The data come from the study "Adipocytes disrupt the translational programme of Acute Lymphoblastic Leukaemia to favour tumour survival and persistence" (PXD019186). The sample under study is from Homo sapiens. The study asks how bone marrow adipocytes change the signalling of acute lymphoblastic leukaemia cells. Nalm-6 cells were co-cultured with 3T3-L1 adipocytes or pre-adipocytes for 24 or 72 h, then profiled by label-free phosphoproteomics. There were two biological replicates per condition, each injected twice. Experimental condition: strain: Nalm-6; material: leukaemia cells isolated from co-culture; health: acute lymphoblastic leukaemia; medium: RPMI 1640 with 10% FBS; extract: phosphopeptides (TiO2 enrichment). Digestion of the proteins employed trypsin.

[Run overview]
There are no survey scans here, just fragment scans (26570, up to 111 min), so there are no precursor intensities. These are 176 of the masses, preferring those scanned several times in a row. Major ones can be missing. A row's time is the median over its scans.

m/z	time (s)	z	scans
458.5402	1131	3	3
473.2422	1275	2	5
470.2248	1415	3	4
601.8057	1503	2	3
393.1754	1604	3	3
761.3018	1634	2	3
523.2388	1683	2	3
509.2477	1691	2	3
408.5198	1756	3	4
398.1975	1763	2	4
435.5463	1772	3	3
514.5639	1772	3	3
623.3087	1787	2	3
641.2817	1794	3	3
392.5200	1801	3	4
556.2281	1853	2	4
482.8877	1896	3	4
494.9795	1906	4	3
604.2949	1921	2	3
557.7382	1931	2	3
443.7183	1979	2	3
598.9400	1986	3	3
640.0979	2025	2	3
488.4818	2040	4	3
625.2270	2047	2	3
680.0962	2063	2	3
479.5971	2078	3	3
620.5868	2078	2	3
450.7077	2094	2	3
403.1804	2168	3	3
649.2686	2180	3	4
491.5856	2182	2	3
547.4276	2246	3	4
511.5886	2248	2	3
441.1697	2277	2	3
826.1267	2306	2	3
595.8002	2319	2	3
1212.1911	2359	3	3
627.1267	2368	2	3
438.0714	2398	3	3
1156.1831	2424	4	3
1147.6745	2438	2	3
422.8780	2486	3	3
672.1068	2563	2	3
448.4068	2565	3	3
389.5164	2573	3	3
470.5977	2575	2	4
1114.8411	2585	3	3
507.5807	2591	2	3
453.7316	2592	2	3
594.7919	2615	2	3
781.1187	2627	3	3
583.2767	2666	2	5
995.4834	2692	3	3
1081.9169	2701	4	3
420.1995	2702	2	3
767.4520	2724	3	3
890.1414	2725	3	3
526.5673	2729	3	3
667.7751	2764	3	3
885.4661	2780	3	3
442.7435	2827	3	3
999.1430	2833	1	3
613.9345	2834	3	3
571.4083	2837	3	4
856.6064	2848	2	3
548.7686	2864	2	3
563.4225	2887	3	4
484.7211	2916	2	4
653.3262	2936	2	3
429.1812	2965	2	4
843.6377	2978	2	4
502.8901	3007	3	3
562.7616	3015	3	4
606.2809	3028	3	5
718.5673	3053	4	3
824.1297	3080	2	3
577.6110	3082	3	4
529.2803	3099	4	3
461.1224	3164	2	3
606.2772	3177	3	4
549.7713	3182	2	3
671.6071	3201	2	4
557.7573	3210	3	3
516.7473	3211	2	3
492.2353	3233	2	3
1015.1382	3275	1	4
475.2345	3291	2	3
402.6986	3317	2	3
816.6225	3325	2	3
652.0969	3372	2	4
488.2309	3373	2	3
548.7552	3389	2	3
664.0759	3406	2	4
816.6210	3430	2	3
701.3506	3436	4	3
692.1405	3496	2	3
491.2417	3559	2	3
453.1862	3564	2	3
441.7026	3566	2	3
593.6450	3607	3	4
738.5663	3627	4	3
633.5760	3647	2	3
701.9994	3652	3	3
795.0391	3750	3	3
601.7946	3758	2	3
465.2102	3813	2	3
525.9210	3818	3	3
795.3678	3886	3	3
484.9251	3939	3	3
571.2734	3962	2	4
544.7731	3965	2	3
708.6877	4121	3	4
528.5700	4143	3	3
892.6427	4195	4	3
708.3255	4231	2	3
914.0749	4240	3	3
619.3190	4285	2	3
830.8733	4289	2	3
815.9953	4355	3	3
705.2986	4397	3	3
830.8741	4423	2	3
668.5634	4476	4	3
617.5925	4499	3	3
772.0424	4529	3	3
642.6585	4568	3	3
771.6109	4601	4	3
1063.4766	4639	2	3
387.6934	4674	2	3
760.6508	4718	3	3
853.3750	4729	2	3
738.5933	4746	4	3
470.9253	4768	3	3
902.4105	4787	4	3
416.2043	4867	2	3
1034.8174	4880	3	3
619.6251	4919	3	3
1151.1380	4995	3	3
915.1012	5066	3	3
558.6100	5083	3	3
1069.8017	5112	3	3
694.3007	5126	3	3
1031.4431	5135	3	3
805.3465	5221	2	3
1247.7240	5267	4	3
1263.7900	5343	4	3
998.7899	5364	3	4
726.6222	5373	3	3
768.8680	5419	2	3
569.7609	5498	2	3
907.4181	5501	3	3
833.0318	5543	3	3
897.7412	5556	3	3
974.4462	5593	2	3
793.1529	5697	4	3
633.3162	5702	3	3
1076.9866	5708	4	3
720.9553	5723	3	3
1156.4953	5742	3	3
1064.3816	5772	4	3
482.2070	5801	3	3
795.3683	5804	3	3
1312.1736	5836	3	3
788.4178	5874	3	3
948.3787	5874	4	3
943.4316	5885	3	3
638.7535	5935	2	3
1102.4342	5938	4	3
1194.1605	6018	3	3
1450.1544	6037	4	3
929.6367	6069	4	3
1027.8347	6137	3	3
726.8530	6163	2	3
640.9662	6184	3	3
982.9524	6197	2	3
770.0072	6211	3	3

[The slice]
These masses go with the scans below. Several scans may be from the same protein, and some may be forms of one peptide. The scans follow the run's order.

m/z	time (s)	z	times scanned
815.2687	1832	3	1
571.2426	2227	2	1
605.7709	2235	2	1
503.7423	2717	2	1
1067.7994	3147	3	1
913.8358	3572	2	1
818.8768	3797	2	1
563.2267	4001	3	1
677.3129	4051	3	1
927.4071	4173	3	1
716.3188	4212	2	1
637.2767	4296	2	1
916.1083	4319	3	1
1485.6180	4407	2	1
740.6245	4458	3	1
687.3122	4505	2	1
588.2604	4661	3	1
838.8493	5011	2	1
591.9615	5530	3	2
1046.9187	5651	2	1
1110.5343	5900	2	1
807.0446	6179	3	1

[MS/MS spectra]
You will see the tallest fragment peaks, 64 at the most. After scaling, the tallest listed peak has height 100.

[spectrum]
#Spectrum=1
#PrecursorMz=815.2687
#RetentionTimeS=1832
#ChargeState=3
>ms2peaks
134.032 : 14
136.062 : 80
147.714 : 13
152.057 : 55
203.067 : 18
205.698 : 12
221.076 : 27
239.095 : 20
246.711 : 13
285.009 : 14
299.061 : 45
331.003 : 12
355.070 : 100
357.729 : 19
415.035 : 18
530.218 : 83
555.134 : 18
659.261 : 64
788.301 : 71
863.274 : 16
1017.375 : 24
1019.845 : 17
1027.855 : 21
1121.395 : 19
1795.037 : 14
Peak assignments:
y2-H2O	203.067
y2	221.076
b4	530.218
b5	659.261
b6	788.301
b8	1017.375
b17-H3PO4^2	1027.855
Sequence: REEDEENDNDNES(ph)DHDEADS - 90%
Source protein: Chromatin accessibility complex protein 1 (CHRAC1, Q9NRG0)

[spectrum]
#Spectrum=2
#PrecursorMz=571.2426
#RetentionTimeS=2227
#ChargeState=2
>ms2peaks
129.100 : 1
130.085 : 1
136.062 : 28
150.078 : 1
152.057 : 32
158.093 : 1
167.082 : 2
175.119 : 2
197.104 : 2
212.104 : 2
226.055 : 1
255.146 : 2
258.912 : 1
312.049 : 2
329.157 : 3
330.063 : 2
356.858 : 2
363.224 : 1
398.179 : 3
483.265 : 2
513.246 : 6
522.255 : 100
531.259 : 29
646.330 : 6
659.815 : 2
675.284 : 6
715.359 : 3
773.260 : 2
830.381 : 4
Peak assignments:
y1-NH3	158.093
y1	175.119
b2-NH3	197.104
internal GGP	212.104
y2-NH3	255.146
b3	329.157
b4-H3PO4	398.179
y5	483.265
p-H3PO4^2	522.255
y6	646.330
b7-H3PO4	675.284
y7-H3PO4	715.359
b7	773.260
y8-H3PO4	830.381
Sequence: GRDS(ph)YGGPPR - 99%
Source protein: RNA-binding motif protein, X chromosome (RBMX, P38159) (or a close relative)

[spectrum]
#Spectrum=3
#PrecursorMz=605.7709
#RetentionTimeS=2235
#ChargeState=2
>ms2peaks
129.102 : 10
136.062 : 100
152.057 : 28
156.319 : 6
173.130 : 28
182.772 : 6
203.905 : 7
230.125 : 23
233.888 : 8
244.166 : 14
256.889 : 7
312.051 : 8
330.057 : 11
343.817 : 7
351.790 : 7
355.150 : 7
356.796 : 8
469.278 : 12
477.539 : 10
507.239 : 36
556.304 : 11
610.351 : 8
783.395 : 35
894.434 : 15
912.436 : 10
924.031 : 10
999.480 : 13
Peak assignments:
y1-H2O	129.102
a2	173.130
y2	244.166
y4	469.278
y5	556.304
y8-H3PO4	783.395
y9-H3PO4	912.436
y10-H3PO4	999.480
Sequence: LSESS(ph)ASPQPK - 45% / LSES(ph)SASPQPK - 35% / LSESSAS(ph)PQPK - 15%
Localization is not certain.
Source protein: MSL complex subunit 3 (MSL3, Q8N5Y2)

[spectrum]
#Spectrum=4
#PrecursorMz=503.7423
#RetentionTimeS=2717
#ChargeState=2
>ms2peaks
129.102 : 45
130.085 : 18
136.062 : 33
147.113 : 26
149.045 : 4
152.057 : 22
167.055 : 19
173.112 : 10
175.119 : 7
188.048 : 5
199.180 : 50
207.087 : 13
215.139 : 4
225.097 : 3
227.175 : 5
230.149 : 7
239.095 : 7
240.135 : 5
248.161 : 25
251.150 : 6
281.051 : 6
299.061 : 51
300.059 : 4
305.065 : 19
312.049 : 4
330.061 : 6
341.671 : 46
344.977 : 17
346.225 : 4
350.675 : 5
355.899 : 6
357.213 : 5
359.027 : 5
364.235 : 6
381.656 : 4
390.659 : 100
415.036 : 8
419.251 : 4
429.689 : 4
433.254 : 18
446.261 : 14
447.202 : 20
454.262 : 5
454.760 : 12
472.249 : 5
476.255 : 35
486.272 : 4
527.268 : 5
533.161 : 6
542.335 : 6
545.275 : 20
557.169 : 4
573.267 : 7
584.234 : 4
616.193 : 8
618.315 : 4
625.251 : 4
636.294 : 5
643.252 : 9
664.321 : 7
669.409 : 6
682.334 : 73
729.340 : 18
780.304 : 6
Peak assignments:
y1-H2O	129.102
y1-NH3	130.085
y1	147.113
a2	199.180
b2	227.175
y2-H2O	230.149
y2	248.161
internal LH	251.150
internal HS(ph)	305.065
y6-H3PO4^2	341.671
b3-H2O	346.225
b3	364.235
y6-H2O^2	381.656
y6^2	390.659
b4-H3PO4	433.254
y7^2	447.202
p-H3PO4^2	454.760
y4	476.255
internal HS(ph)PM	533.161
y5-H3PO4	545.275
y5	643.252
y6-H3PO4	682.334
Sequence: LLHS(ph)PMTK - 95%
Source protein: Guanine nucleotide-binding protein-like 3-like protein (GNL3L, Q9NVN8)

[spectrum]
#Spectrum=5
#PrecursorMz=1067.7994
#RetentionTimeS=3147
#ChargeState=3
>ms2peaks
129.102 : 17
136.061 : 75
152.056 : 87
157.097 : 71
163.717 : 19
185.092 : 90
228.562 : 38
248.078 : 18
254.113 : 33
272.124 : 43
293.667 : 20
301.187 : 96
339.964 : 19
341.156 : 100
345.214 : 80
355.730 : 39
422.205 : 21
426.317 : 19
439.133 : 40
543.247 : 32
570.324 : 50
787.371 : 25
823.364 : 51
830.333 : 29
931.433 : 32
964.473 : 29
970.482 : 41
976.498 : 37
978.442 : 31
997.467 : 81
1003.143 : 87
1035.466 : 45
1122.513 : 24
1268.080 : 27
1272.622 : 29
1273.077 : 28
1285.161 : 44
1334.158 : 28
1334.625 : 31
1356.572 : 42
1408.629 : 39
Peak assignments:
y1-H2O	129.102
a2	157.097
b2	185.092
b3-H2O	254.113
b3	272.124
y3	301.187
b6	543.247
y16-H3PO4^2	787.371
b17^2	823.364
y8	830.333
y13	1356.572
Sequence: SPSPSSPAAVNHHSSSDISPVSNESTSSS(ph)PGK - 45% / SPSPSSPAAVNHHSSSDISPVSNESTS(ph)SSPGK - 10% / SPSPSSPAAVNHHSSSDISPVSNES(ph)TSSSPGK - 10% / SPSPSSPAAVNHHSSSDISPVSNESTSS(ph)SPGK - 10%
Localization is not certain.
Source protein: Peroxisomal membrane protein PEX14 (PEX14, O75381), if the peptide is right

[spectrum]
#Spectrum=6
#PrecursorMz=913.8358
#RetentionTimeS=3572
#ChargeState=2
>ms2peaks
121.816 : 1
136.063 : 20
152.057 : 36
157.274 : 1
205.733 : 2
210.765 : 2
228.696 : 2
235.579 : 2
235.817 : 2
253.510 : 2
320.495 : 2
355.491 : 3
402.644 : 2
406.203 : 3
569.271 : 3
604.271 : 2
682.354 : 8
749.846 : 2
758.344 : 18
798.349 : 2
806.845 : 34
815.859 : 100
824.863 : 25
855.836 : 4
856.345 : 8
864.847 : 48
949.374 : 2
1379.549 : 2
Peak assignments:
y4	406.203
y5	569.271
y6	682.354
p-H3PO4^2	864.847
Sequence: DS(ph)YSSSRS(ph)DLYSSGR - 10% / DS(ph)YSSS(ph)RSDLYSSGR - 5% / DS(ph)YSS(ph)SRSDLYSSGR - 5% / DS(ph)YS(ph)SSRSDLYSSGR - 5%
Localization is not certain.
Source protein: RNA-binding motif protein, X chromosome (RBMX, P38159), if the peptide is right

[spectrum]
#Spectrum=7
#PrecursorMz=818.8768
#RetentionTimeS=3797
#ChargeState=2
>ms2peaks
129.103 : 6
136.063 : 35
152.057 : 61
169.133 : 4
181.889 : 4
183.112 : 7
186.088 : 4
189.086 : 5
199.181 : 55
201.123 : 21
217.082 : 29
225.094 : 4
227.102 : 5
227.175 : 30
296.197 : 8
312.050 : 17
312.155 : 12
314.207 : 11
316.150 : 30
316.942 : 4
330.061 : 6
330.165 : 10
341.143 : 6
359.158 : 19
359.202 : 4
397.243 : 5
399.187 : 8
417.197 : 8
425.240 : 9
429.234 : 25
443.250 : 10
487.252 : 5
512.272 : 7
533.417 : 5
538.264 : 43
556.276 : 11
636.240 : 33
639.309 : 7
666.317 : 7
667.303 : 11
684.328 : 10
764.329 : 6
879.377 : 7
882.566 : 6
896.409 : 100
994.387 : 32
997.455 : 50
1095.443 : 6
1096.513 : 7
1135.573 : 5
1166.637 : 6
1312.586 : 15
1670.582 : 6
Peak assignments:
internal LS-H2O	183.112
internal SE-CO	189.086
a2	199.181
internal LS	201.123
internal SE	217.082
internal PE	227.102
b2	227.175
b3-H2O	296.197
internal LSE-H2O	312.155
b3	314.207
internal SEV	316.150
internal LSE	330.165
y3-H2O	341.143
y3	359.158
internal SEVT	417.197
b4-H2O	425.240
internal LSEV	429.234
b4	443.250
y4	487.252
y5-H3PO4	556.276
y5-H2O	636.240
y6-H3PO4	684.328
y8-H3PO4	896.409
y8	994.387
y9-H3PO4	997.455
y9	1095.443
y10-H3PO4	1096.513
y12-H3PO4	1312.586
Sequence: ILSEVTPDQS(ph)KPEN - 99%
Source protein: Protein Mis18-beta (OIP5, O43482)

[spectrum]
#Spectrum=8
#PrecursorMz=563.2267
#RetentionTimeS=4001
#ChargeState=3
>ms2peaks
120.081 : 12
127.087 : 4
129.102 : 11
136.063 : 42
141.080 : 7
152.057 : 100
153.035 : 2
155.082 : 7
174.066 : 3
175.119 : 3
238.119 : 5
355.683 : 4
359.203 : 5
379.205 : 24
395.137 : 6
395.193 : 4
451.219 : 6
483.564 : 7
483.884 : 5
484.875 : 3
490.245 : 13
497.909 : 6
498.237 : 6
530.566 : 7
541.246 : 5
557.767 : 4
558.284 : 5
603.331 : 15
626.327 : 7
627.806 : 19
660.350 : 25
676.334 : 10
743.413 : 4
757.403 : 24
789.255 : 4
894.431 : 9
Peak assignments: no assignments
Sequence: no reliable match

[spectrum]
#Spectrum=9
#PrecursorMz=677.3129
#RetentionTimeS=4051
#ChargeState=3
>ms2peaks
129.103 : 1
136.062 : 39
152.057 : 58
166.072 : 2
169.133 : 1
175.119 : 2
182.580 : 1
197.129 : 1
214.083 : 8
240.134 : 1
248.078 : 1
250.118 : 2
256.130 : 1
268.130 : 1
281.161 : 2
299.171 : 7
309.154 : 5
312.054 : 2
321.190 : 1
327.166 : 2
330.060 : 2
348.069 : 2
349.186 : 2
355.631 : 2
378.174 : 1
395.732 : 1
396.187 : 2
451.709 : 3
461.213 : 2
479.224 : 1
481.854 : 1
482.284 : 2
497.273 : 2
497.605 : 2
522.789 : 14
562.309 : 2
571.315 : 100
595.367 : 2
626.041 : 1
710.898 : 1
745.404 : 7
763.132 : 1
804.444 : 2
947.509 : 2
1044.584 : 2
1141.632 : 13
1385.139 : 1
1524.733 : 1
Peak assignments:
internal PV-CO	169.133
y1	175.119
internal PV	197.129
b3-H3PO4	214.083
internal PSA	256.130
b4-H3PO4	327.166
y4	482.284
y10^2	522.789
y11-H2O^2	562.309
y11^2	571.315
y5	595.367
y14-H3PO4^2	710.898
y9	947.509
y11	1141.632
Sequence: S(ph)SGLST(ph)PVPPSAGHLAHVR - 60% / SS(ph)GLST(ph)PVPPSAGHLAHVR - 25% / SSGLS(ph)T(ph)PVPPSAGHLAHVR - 10%
Localization is not certain.
Source protein: Isoform 3 of KN motif and ankyrin repeat domain-containing protein 2 (KANK2, Q63ZY3-3) (or a close relative)

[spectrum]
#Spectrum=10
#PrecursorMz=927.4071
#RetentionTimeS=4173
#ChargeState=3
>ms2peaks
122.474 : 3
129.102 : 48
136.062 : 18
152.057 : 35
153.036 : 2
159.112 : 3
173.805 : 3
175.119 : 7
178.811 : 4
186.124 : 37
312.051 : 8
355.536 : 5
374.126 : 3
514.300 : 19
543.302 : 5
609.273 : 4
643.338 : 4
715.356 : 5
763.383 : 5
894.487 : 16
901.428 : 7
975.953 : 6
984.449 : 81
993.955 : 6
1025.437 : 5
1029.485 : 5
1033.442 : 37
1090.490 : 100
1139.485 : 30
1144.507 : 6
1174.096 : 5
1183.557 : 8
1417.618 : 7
Peak assignments:
a2	159.112
y1	175.119
internal GK	186.124
y4	514.300
y5	643.338
b7	715.356
y7	901.428
y17-H3PO4^2	984.449
y8	1029.485
y17^2	1033.442
y19-H3PO4^2	1090.490
y19^2	1139.485
y9	1144.507
y12	1417.618
Sequence: VSMGKPDPLRDS(ph)GTDDQEEEPLER - 75% / VSMGKPDPLRDSGT(ph)DDQEEEPLER - 15%
Localization is not certain.
Source protein: Ribonuclease H2 subunit C (RNASEH2C, Q8TDP1)

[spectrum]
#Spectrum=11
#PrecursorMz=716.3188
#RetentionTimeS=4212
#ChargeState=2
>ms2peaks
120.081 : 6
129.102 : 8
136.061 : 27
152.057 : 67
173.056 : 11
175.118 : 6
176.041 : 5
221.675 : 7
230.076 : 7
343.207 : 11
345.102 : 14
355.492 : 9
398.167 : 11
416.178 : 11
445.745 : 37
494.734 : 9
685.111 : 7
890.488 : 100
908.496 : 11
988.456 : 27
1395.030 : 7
Peak assignments:
b2	173.056
y1	175.118
internal GDG	230.076
y3	343.207
b4	345.102
y10-H3PO4^2	445.745
y10^2	494.734
y10-H3PO4	890.488
y10	988.456
Sequence: DGDGVPGGGPLS(ph)PAR - 85%
Source protein: Rho guanine nucleotide exchange factor 1 (ARHGEF1, Q92888)

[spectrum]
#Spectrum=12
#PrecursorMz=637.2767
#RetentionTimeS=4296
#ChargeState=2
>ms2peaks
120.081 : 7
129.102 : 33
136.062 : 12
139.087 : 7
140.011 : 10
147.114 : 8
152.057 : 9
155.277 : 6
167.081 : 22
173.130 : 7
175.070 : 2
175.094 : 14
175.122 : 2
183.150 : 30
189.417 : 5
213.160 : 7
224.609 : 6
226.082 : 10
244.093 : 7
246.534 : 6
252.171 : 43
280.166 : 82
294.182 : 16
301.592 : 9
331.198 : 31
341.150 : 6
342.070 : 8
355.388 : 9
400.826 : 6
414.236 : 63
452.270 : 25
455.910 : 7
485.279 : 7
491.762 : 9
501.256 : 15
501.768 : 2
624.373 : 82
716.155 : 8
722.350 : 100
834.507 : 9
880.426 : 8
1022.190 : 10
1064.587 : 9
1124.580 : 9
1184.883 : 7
Peak assignments:
y1-H2O	129.102
y1	147.114
b2	175.070
b3-H3PO4	244.093
y3	331.198
b4-H3PO4	341.150
b3	342.070
y4-H3PO4	414.236
y9-H3PO4^2	501.256
y6-H3PO4	624.373
y6	722.350
y8-H3PO4	834.507
Sequence: SSS(ph)PIPLT(ph)PSK - 95%
Source protein: MSL complex subunit 3 (MSL3, Q8N5Y2)

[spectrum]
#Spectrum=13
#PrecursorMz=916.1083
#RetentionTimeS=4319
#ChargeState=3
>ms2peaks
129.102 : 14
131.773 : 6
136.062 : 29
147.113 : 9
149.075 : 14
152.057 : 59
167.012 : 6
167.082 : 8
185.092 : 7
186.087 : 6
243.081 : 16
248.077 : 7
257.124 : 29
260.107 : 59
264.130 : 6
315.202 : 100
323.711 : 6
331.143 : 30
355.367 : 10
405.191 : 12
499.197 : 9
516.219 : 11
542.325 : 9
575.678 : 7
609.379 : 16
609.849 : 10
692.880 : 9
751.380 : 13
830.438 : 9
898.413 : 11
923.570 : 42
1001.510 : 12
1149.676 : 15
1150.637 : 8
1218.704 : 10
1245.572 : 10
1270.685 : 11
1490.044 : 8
Peak assignments:
y1-H2O	129.102
y1	147.113
internal PS-H2O	167.082
internal PS	185.092
internal GQ	186.087
b2-NH3	243.081
internal QAG	257.124
b2	260.107
y3	315.202
b3	331.143
b5-NH3	499.197
b5	516.219
y5	542.325
y12-H3PO4^2	609.849
y9	923.570
y11	1149.676
y12-H3PO4	1218.704
Sequence: MQAGQISVQSSEPSS(ph)PEPGKVNIPAK - 70% / MQAGQISVQSSEPS(ph)SPEPGKVNIPAK - 10% / MQAGQISVQSS(ph)EPSSPEPGKVNIPAK - 5%
Localization is not certain.
Source protein: Zinc finger E-box-binding homeobox 1 (ZEB1, P37275)

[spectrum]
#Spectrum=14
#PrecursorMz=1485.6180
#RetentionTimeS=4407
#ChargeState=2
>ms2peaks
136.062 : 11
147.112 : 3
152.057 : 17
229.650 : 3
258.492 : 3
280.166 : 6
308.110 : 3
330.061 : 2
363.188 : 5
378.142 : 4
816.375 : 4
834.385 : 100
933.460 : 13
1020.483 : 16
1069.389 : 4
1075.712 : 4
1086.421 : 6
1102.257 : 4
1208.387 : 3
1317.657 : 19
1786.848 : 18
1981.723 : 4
Peak assignments:
y1	147.112
b3-H3PO4	280.166
y3	363.188
b3	378.142
y8-H2O	816.375
y8	834.385
y9	933.460
y10	1020.483
b11-H3PO4	1086.421
y13	1317.657
y18	1786.848
Sequence: S(ph)PISDNSGC(cam)DAPGNSNPSLSVPSSAESEK - 85%
Source protein: Protein SCAF11 (SCAF11, Q99590)

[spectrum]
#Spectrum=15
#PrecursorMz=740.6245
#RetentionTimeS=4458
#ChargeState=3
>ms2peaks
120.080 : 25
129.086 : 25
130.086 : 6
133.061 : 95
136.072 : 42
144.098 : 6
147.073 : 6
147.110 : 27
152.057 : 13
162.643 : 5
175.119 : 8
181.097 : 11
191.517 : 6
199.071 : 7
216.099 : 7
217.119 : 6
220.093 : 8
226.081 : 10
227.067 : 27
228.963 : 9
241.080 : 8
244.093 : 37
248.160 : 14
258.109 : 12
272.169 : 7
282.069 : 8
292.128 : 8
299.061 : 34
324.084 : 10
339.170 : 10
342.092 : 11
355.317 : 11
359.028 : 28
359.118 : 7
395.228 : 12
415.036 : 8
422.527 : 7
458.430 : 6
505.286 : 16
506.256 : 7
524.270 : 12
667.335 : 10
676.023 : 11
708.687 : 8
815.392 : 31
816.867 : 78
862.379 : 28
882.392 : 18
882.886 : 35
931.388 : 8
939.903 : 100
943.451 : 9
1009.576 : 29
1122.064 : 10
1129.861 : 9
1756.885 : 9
Peak assignments:
imm(F)	120.080
y1-NH3	130.086
y1	147.110
a2	216.099
b2-H2O	226.081
b2-NH3	227.067
b2	244.093
y2	248.160
internal QE	258.109
internal YQ	292.128
b3-NH3	342.092
b3	359.118
y3	395.228
y4-H2O	506.256
y4	524.270
y10^2	667.335
y6	815.392
y13-H3PO4^2	816.867
y14-H3PO4^2	882.392
y14-H3PO4^2 isotope	882.886
y15-H3PO4^2	939.903
y7	943.451
Sequence: DQDMDS(ph)DRAYQYQEFTK - 99%
Source protein: G patch domain-containing protein 2 (GPATCH2, Q9NW75)

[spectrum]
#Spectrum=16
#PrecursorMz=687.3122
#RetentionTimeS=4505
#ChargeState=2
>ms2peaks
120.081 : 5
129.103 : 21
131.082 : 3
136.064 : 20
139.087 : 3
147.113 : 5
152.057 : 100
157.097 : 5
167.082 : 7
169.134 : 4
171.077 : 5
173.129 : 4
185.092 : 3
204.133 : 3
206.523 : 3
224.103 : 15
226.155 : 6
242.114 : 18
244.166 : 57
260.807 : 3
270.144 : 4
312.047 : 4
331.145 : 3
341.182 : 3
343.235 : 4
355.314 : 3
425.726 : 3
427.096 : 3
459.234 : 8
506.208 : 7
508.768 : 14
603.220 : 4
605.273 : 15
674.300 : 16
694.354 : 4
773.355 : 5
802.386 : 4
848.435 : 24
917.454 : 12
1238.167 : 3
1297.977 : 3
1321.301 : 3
Peak assignments:
y1-H2O	129.103
a2	131.082
y1	147.113
y2-H2O	226.155
b3-H2O	242.114
y2	244.166
b4-H2O	341.182
y3	343.235
y9-H3PO4^2	459.234
internal PGGYM	506.208
y10-H3PO4^2	508.768
internal PGGYMV	605.273
y6	694.354
y8	848.435
y9-H3PO4	917.454
Sequence: ASTVS(ph)PGGYMVPK - 99%
Source protein: Transcription factor Gibbin (AHDC1, Q5TGY3)

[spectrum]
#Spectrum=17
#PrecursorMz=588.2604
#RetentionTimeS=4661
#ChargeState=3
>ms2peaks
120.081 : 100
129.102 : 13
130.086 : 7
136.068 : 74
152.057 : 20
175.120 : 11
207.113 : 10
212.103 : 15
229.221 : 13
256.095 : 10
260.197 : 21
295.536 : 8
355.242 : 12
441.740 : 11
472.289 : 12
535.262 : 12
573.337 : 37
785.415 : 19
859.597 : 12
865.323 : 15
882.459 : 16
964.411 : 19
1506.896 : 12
Peak assignments:
imm(F)	120.081
y1	175.120
a2	207.113
y8^2	441.740
y4	472.289
y5	573.337
y7	785.415
Sequence: FSTYSQS(ph)PPDTPSLR - 45% / FS(ph)TYSQSPPDTPSLR - 15% / FSTYS(ph)QSPPDTPSLR - 10% / FSTY(ph)SQSPPDTPSLR - 10%
Localization is not certain.
Source protein: Rho family-interacting cell polarization regulator 1 (RIPOR1, Q6ZS17)

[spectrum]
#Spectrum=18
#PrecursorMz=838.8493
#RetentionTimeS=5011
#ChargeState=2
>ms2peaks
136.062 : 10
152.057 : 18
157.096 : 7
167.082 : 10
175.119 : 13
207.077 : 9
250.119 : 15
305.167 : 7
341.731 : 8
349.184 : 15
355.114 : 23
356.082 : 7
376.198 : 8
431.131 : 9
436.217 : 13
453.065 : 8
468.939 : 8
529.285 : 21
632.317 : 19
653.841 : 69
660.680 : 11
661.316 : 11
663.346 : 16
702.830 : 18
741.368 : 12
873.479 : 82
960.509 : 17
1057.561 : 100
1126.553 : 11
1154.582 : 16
Peak assignments:
y1	175.119
y3	349.184
b3	356.082
y4	436.217
y10^2	529.285
y12^2	661.316
y6	663.346
y13-H3PO4^2	702.830
y8	873.479
y9	960.509
y10	1057.561
Sequence: SST(ph)PS(ph)PSPLNLSSSR - 90%
Source protein: Zinc finger E-box-binding homeobox 1 (ZEB1, P37275)

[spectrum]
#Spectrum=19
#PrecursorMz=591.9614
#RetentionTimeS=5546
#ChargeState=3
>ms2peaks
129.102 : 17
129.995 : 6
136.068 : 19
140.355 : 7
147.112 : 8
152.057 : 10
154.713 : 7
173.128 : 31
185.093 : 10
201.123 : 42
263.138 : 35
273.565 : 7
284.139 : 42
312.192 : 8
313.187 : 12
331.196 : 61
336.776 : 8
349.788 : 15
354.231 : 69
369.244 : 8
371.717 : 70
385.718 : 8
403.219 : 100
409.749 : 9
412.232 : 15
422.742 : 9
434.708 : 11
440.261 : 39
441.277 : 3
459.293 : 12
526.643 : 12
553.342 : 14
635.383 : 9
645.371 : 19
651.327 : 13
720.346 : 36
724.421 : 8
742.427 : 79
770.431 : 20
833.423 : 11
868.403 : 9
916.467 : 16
Peak assignments:
y1-H2O	129.102
y1	147.112
internal PS	185.093
internal PW	284.139
internal LTP	312.192
y3-H2O	313.187
y3	331.196
y6^2	371.717
internal PWK	412.232
b4-H3PO4	440.261
y4-H2O	441.277
y4	459.293
b5-H3PO4	553.342
y5	645.371
b5	651.327
b6-H3PO4	720.346
y6-H2O	724.421
y6	742.427
b7-H3PO4	833.423
Sequence: RTS(ph)IIS(ph)LTPWKPSK - 50% / RT(ph)SIIS(ph)LTPWKPSK - 20% / RTS(ph)IISLT(ph)PWKPSK - 20% / RT(ph)SIISLT(ph)PWKPSK - 10%
Localization is not certain.
Source protein: Protein EVI2B (EVI2B, P34910)

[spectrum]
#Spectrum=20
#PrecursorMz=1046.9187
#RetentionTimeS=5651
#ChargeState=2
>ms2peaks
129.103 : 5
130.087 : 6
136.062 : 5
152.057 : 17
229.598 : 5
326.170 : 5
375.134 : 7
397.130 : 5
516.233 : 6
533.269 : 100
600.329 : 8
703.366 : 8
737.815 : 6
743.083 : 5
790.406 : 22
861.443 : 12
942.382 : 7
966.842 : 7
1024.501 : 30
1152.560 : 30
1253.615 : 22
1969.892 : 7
Peak assignments:
b4-H3PO4	375.134
y5-NH3	516.233
y5	533.269
y7	703.366
y8	790.406
y9	861.443
y10	1024.501
y12	1152.560
y13	1253.615
Sequence: SSS(ph)MS(ph)SLTGAYASGIPSSSR - 15% / SS(ph)SMS(ph)SLTGAYASGIPSSSR - 15% / SS(ph)SMSS(ph)LTGAYASGIPSSSR - 15% / SSS(ph)MSS(ph)LTGAYASGIPSSSR - 15%
Localization is not certain.
Source protein: Nuclear envelope pore membrane protein POM 121 (POM121, Q96HA1), if the peptide is right

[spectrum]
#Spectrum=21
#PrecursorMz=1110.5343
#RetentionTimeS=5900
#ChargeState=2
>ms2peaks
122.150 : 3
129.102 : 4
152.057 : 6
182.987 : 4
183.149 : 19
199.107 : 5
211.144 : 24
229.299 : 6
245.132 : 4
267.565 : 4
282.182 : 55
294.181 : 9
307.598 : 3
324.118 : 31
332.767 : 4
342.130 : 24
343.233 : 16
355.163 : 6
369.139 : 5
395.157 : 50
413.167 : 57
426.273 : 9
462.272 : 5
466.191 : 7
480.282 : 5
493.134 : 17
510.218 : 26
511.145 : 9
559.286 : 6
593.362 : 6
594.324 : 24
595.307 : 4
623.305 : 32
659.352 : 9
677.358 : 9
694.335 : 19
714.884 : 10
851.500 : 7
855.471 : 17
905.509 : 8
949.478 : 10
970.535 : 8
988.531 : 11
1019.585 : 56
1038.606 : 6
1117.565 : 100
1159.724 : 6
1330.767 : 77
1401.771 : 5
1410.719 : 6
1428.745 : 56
Peak assignments:
y1-H2O	129.102
internal PL-CO	183.149
internal PT	199.107
internal PL	211.144
internal APL	282.182
b3-H3PO4	342.130
y3	343.233
b4-H3PO4	413.167
y4-H3PO4	426.273
internal PLAPT	480.282
b4-H2O	493.134
b5-H3PO4	510.218
b4	511.145
y10^2	559.286
internal PAPAEK	594.324
b6-H3PO4	623.305
b7-H3PO4	694.335
y13^2	714.884
y8-H3PO4	851.500
y16^2	855.471
y8	949.478
y10-H3PO4	1019.585
y10	1117.565
y13-H3PO4	1330.767
y13-H2O	1410.719
y13	1428.745
Sequence: (ac)-S(ph)ETAPLAPTIPAPAEKT(ph)PVK - 80% / (ac)-SET(ph)APLAPTIPAPAEKT(ph)PVK - 10%
Localization is not certain.
Source protein: Histone H1.3 (H1-3, P16402)

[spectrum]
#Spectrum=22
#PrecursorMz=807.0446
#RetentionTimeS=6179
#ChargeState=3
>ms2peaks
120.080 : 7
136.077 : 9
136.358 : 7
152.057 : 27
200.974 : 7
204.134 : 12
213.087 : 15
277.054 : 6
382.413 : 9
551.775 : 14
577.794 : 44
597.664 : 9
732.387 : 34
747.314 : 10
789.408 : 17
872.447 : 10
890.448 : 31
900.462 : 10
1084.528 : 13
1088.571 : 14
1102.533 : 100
Peak assignments:
y2	204.134
internal PD	213.087
y12^2	551.775
y8	732.387
y9	789.408
y10-H2O	872.447
y10	890.448
y12-H2O	1084.528
b13-H3PO4	1088.571
y12	1102.533
Sequence: GSST(ph)PPGPIAALGMPDTGPGSSSLGK - 35% / GSS(ph)TPPGPIAALGMPDTGPGSSSLGK - 15% / GS(ph)STPPGPIAALGMPDTGPGSSSLGK - 10%
Localization is not certain.
Source protein: FYVE, RhoGEF and PH domain-containing protein 3 (FGD3, Q5JSP0), if the peptide is right

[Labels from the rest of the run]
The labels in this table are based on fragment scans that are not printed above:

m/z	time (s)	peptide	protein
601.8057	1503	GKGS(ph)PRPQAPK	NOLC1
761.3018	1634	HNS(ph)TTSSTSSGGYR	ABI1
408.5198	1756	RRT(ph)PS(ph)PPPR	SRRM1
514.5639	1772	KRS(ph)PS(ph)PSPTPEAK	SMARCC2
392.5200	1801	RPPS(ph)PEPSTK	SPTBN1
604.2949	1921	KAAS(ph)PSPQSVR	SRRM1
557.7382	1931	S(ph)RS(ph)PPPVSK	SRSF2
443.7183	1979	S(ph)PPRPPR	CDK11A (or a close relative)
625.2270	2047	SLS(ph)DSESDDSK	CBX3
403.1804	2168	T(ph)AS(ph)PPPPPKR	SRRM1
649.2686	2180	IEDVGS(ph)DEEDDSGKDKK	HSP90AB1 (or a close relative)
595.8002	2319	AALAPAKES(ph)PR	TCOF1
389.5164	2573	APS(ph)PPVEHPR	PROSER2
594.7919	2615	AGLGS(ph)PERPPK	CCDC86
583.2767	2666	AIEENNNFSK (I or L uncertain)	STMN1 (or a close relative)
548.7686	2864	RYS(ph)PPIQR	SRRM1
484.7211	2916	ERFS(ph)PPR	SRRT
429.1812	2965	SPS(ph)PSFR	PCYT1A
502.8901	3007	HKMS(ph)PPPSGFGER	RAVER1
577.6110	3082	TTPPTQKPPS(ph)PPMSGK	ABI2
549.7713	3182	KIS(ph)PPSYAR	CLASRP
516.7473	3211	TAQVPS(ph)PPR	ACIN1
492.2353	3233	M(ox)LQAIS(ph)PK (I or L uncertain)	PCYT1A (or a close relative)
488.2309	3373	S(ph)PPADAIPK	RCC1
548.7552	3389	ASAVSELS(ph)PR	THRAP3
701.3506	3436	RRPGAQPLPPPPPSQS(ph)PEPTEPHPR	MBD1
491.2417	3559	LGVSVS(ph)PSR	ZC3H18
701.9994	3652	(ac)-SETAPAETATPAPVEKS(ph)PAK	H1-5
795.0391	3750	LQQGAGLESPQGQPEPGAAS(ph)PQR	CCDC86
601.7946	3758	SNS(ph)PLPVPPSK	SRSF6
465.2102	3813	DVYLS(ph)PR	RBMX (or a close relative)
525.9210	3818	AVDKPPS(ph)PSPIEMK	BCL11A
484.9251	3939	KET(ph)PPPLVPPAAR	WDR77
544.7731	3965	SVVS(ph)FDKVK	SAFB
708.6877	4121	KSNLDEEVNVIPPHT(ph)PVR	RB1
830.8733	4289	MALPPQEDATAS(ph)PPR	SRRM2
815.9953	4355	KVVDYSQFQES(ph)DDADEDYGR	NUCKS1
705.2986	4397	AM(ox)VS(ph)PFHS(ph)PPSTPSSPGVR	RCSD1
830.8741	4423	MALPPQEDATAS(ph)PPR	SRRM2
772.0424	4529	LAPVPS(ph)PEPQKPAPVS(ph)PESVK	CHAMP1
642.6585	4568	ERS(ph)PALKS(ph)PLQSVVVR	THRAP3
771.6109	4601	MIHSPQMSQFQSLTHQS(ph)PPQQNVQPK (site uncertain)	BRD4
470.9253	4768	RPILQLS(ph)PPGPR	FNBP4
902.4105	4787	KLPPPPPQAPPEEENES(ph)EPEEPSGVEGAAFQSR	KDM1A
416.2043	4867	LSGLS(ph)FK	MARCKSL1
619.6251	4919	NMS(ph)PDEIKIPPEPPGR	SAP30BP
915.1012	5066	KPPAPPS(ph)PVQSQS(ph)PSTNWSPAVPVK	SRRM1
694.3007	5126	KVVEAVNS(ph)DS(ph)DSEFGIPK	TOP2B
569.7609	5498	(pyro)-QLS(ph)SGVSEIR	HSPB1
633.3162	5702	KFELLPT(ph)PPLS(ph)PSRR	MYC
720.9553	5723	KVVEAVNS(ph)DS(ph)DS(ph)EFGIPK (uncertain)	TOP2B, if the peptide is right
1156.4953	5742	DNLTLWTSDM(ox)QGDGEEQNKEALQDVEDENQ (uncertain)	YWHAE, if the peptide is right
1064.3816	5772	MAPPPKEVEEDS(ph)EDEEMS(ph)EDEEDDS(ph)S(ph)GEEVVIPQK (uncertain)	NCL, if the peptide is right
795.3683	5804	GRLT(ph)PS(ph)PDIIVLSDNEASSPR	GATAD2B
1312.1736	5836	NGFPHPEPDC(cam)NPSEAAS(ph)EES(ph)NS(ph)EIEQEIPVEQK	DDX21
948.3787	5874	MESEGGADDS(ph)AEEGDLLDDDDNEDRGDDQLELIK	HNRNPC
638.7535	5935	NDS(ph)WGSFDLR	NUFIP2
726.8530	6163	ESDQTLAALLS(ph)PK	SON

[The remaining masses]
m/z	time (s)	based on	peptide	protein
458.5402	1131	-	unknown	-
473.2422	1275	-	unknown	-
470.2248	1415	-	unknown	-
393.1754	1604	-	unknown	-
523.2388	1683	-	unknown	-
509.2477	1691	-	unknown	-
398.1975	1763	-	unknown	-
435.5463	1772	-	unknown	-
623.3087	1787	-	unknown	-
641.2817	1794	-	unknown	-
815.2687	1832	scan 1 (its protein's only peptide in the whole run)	REEDEENDNDNES(ph)DHDEADS	CHRAC1 (rests on one peptide)
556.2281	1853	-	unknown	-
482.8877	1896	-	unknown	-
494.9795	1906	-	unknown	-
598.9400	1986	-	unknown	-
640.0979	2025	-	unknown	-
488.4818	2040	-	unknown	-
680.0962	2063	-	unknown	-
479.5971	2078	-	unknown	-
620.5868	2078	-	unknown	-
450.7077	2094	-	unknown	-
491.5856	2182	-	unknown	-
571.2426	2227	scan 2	GRDS(ph)YGGPPR	RBMX (or a close relative)
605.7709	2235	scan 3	LSESS(ph)ASPQPK (site uncertain)	MSL3
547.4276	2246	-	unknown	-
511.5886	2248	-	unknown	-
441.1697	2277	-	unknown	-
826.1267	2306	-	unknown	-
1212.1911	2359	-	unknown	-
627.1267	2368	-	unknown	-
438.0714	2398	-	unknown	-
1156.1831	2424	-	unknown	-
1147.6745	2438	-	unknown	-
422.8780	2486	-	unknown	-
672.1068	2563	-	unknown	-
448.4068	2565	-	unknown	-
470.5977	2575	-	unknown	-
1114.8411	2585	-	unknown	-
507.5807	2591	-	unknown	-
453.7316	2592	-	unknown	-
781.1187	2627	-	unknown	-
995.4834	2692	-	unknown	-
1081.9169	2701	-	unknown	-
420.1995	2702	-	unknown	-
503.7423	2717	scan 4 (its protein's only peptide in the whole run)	LLHS(ph)PMTK	GNL3L (rests on one peptide)
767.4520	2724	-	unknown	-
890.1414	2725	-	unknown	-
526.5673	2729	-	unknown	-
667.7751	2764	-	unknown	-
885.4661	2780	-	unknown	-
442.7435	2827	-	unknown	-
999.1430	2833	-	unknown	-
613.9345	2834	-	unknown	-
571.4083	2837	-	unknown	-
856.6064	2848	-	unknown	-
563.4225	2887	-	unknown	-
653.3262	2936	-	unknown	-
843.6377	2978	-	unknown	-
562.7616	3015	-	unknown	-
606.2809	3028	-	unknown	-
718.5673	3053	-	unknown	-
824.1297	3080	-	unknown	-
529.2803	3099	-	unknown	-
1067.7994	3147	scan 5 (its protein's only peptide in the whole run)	SPSPSSPAAVNHHSSSDISPVSNESTSSS(ph)PGK (only a guess)	PEX14, if the peptide is right (rests on one peptide)
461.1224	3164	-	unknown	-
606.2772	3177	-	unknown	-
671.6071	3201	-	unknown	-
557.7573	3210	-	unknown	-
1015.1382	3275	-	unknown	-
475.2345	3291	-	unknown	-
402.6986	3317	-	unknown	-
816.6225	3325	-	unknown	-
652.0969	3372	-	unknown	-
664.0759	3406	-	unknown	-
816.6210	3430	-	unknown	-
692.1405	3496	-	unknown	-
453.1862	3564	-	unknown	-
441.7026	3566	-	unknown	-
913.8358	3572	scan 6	DS(ph)YSSSRS(ph)DLYSSGR (only a guess)	RBMX, if the peptide is right
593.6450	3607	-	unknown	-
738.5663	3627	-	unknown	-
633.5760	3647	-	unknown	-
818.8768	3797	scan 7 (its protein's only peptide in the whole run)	ILSEVTPDQS(ph)KPEN	OIP5 (rests on one peptide)
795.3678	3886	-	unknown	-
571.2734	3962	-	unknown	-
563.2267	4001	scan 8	unknown	-
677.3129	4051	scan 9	S(ph)SGLST(ph)PVPPSAGHLAHVR (site uncertain)	KANK2 (or a close relative)
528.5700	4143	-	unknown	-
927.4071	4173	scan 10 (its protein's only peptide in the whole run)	VSMGKPDPLRDS(ph)GTDDQEEEPLER (site uncertain)	RNASEH2C (rests on one peptide)
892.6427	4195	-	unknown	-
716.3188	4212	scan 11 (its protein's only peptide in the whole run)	DGDGVPGGGPLS(ph)PAR	ARHGEF1 (rests on one peptide)
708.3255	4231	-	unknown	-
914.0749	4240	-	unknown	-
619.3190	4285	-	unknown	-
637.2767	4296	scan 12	SSS(ph)PIPLT(ph)PSK	MSL3
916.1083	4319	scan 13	MQAGQISVQSSEPSS(ph)PEPGKVNIPAK (site uncertain)	ZEB1
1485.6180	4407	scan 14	S(ph)PISDNSGC(cam)DAPGNSNPSLSVPSSAESEK	SCAF11
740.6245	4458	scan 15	DQDMDS(ph)DRAYQYQEFTK	GPATCH2
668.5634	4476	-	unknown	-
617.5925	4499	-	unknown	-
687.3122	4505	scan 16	ASTVS(ph)PGGYMVPK	AHDC1
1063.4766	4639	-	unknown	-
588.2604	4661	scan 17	FSTYSQS(ph)PPDTPSLR (site uncertain)	RIPOR1
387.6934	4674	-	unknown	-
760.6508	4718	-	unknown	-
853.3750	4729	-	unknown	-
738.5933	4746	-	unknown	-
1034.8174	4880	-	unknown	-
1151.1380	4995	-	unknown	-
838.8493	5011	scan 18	SST(ph)PS(ph)PSPLNLSSSR	ZEB1
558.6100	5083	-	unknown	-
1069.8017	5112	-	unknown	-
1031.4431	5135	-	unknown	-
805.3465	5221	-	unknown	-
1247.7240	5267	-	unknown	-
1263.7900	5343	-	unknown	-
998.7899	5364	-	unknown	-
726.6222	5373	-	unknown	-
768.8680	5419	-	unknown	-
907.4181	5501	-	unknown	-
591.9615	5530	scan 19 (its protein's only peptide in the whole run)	RTS(ph)IIS(ph)LTPWKPSK (site uncertain)	EVI2B (rests on one peptide)
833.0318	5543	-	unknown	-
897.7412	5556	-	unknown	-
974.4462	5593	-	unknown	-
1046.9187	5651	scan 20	SSS(ph)MS(ph)SLTGAYASGIPSSSR (only a guess)	POM121, if the peptide is right
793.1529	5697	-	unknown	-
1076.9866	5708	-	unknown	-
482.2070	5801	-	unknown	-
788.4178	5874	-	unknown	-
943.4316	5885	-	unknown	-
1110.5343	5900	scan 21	(ac)-S(ph)ETAPLAPTIPAPAEKT(ph)PVK (site uncertain)	H1-3
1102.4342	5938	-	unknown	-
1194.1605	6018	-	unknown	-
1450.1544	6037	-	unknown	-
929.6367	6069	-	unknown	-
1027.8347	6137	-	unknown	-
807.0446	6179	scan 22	GSST(ph)PPGPIAALGMPDTGPGSSSLGK (only a guess)	FGD3, if the peptide is right
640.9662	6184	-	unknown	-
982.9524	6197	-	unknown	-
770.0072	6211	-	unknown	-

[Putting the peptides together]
- Scans 3 and 12: 2 peptides of MSL complex subunit 3 (MSL3, Q8N5Y2). These scans cover residues 361-371 and 398-408 of its 521 residues.
- Scans 13 and 18: 2 peptides of Zinc finger E-box-binding homeobox 1 (ZEB1, P37275). These scans cover residues 632-657 and 700-714 of its 1124 residues.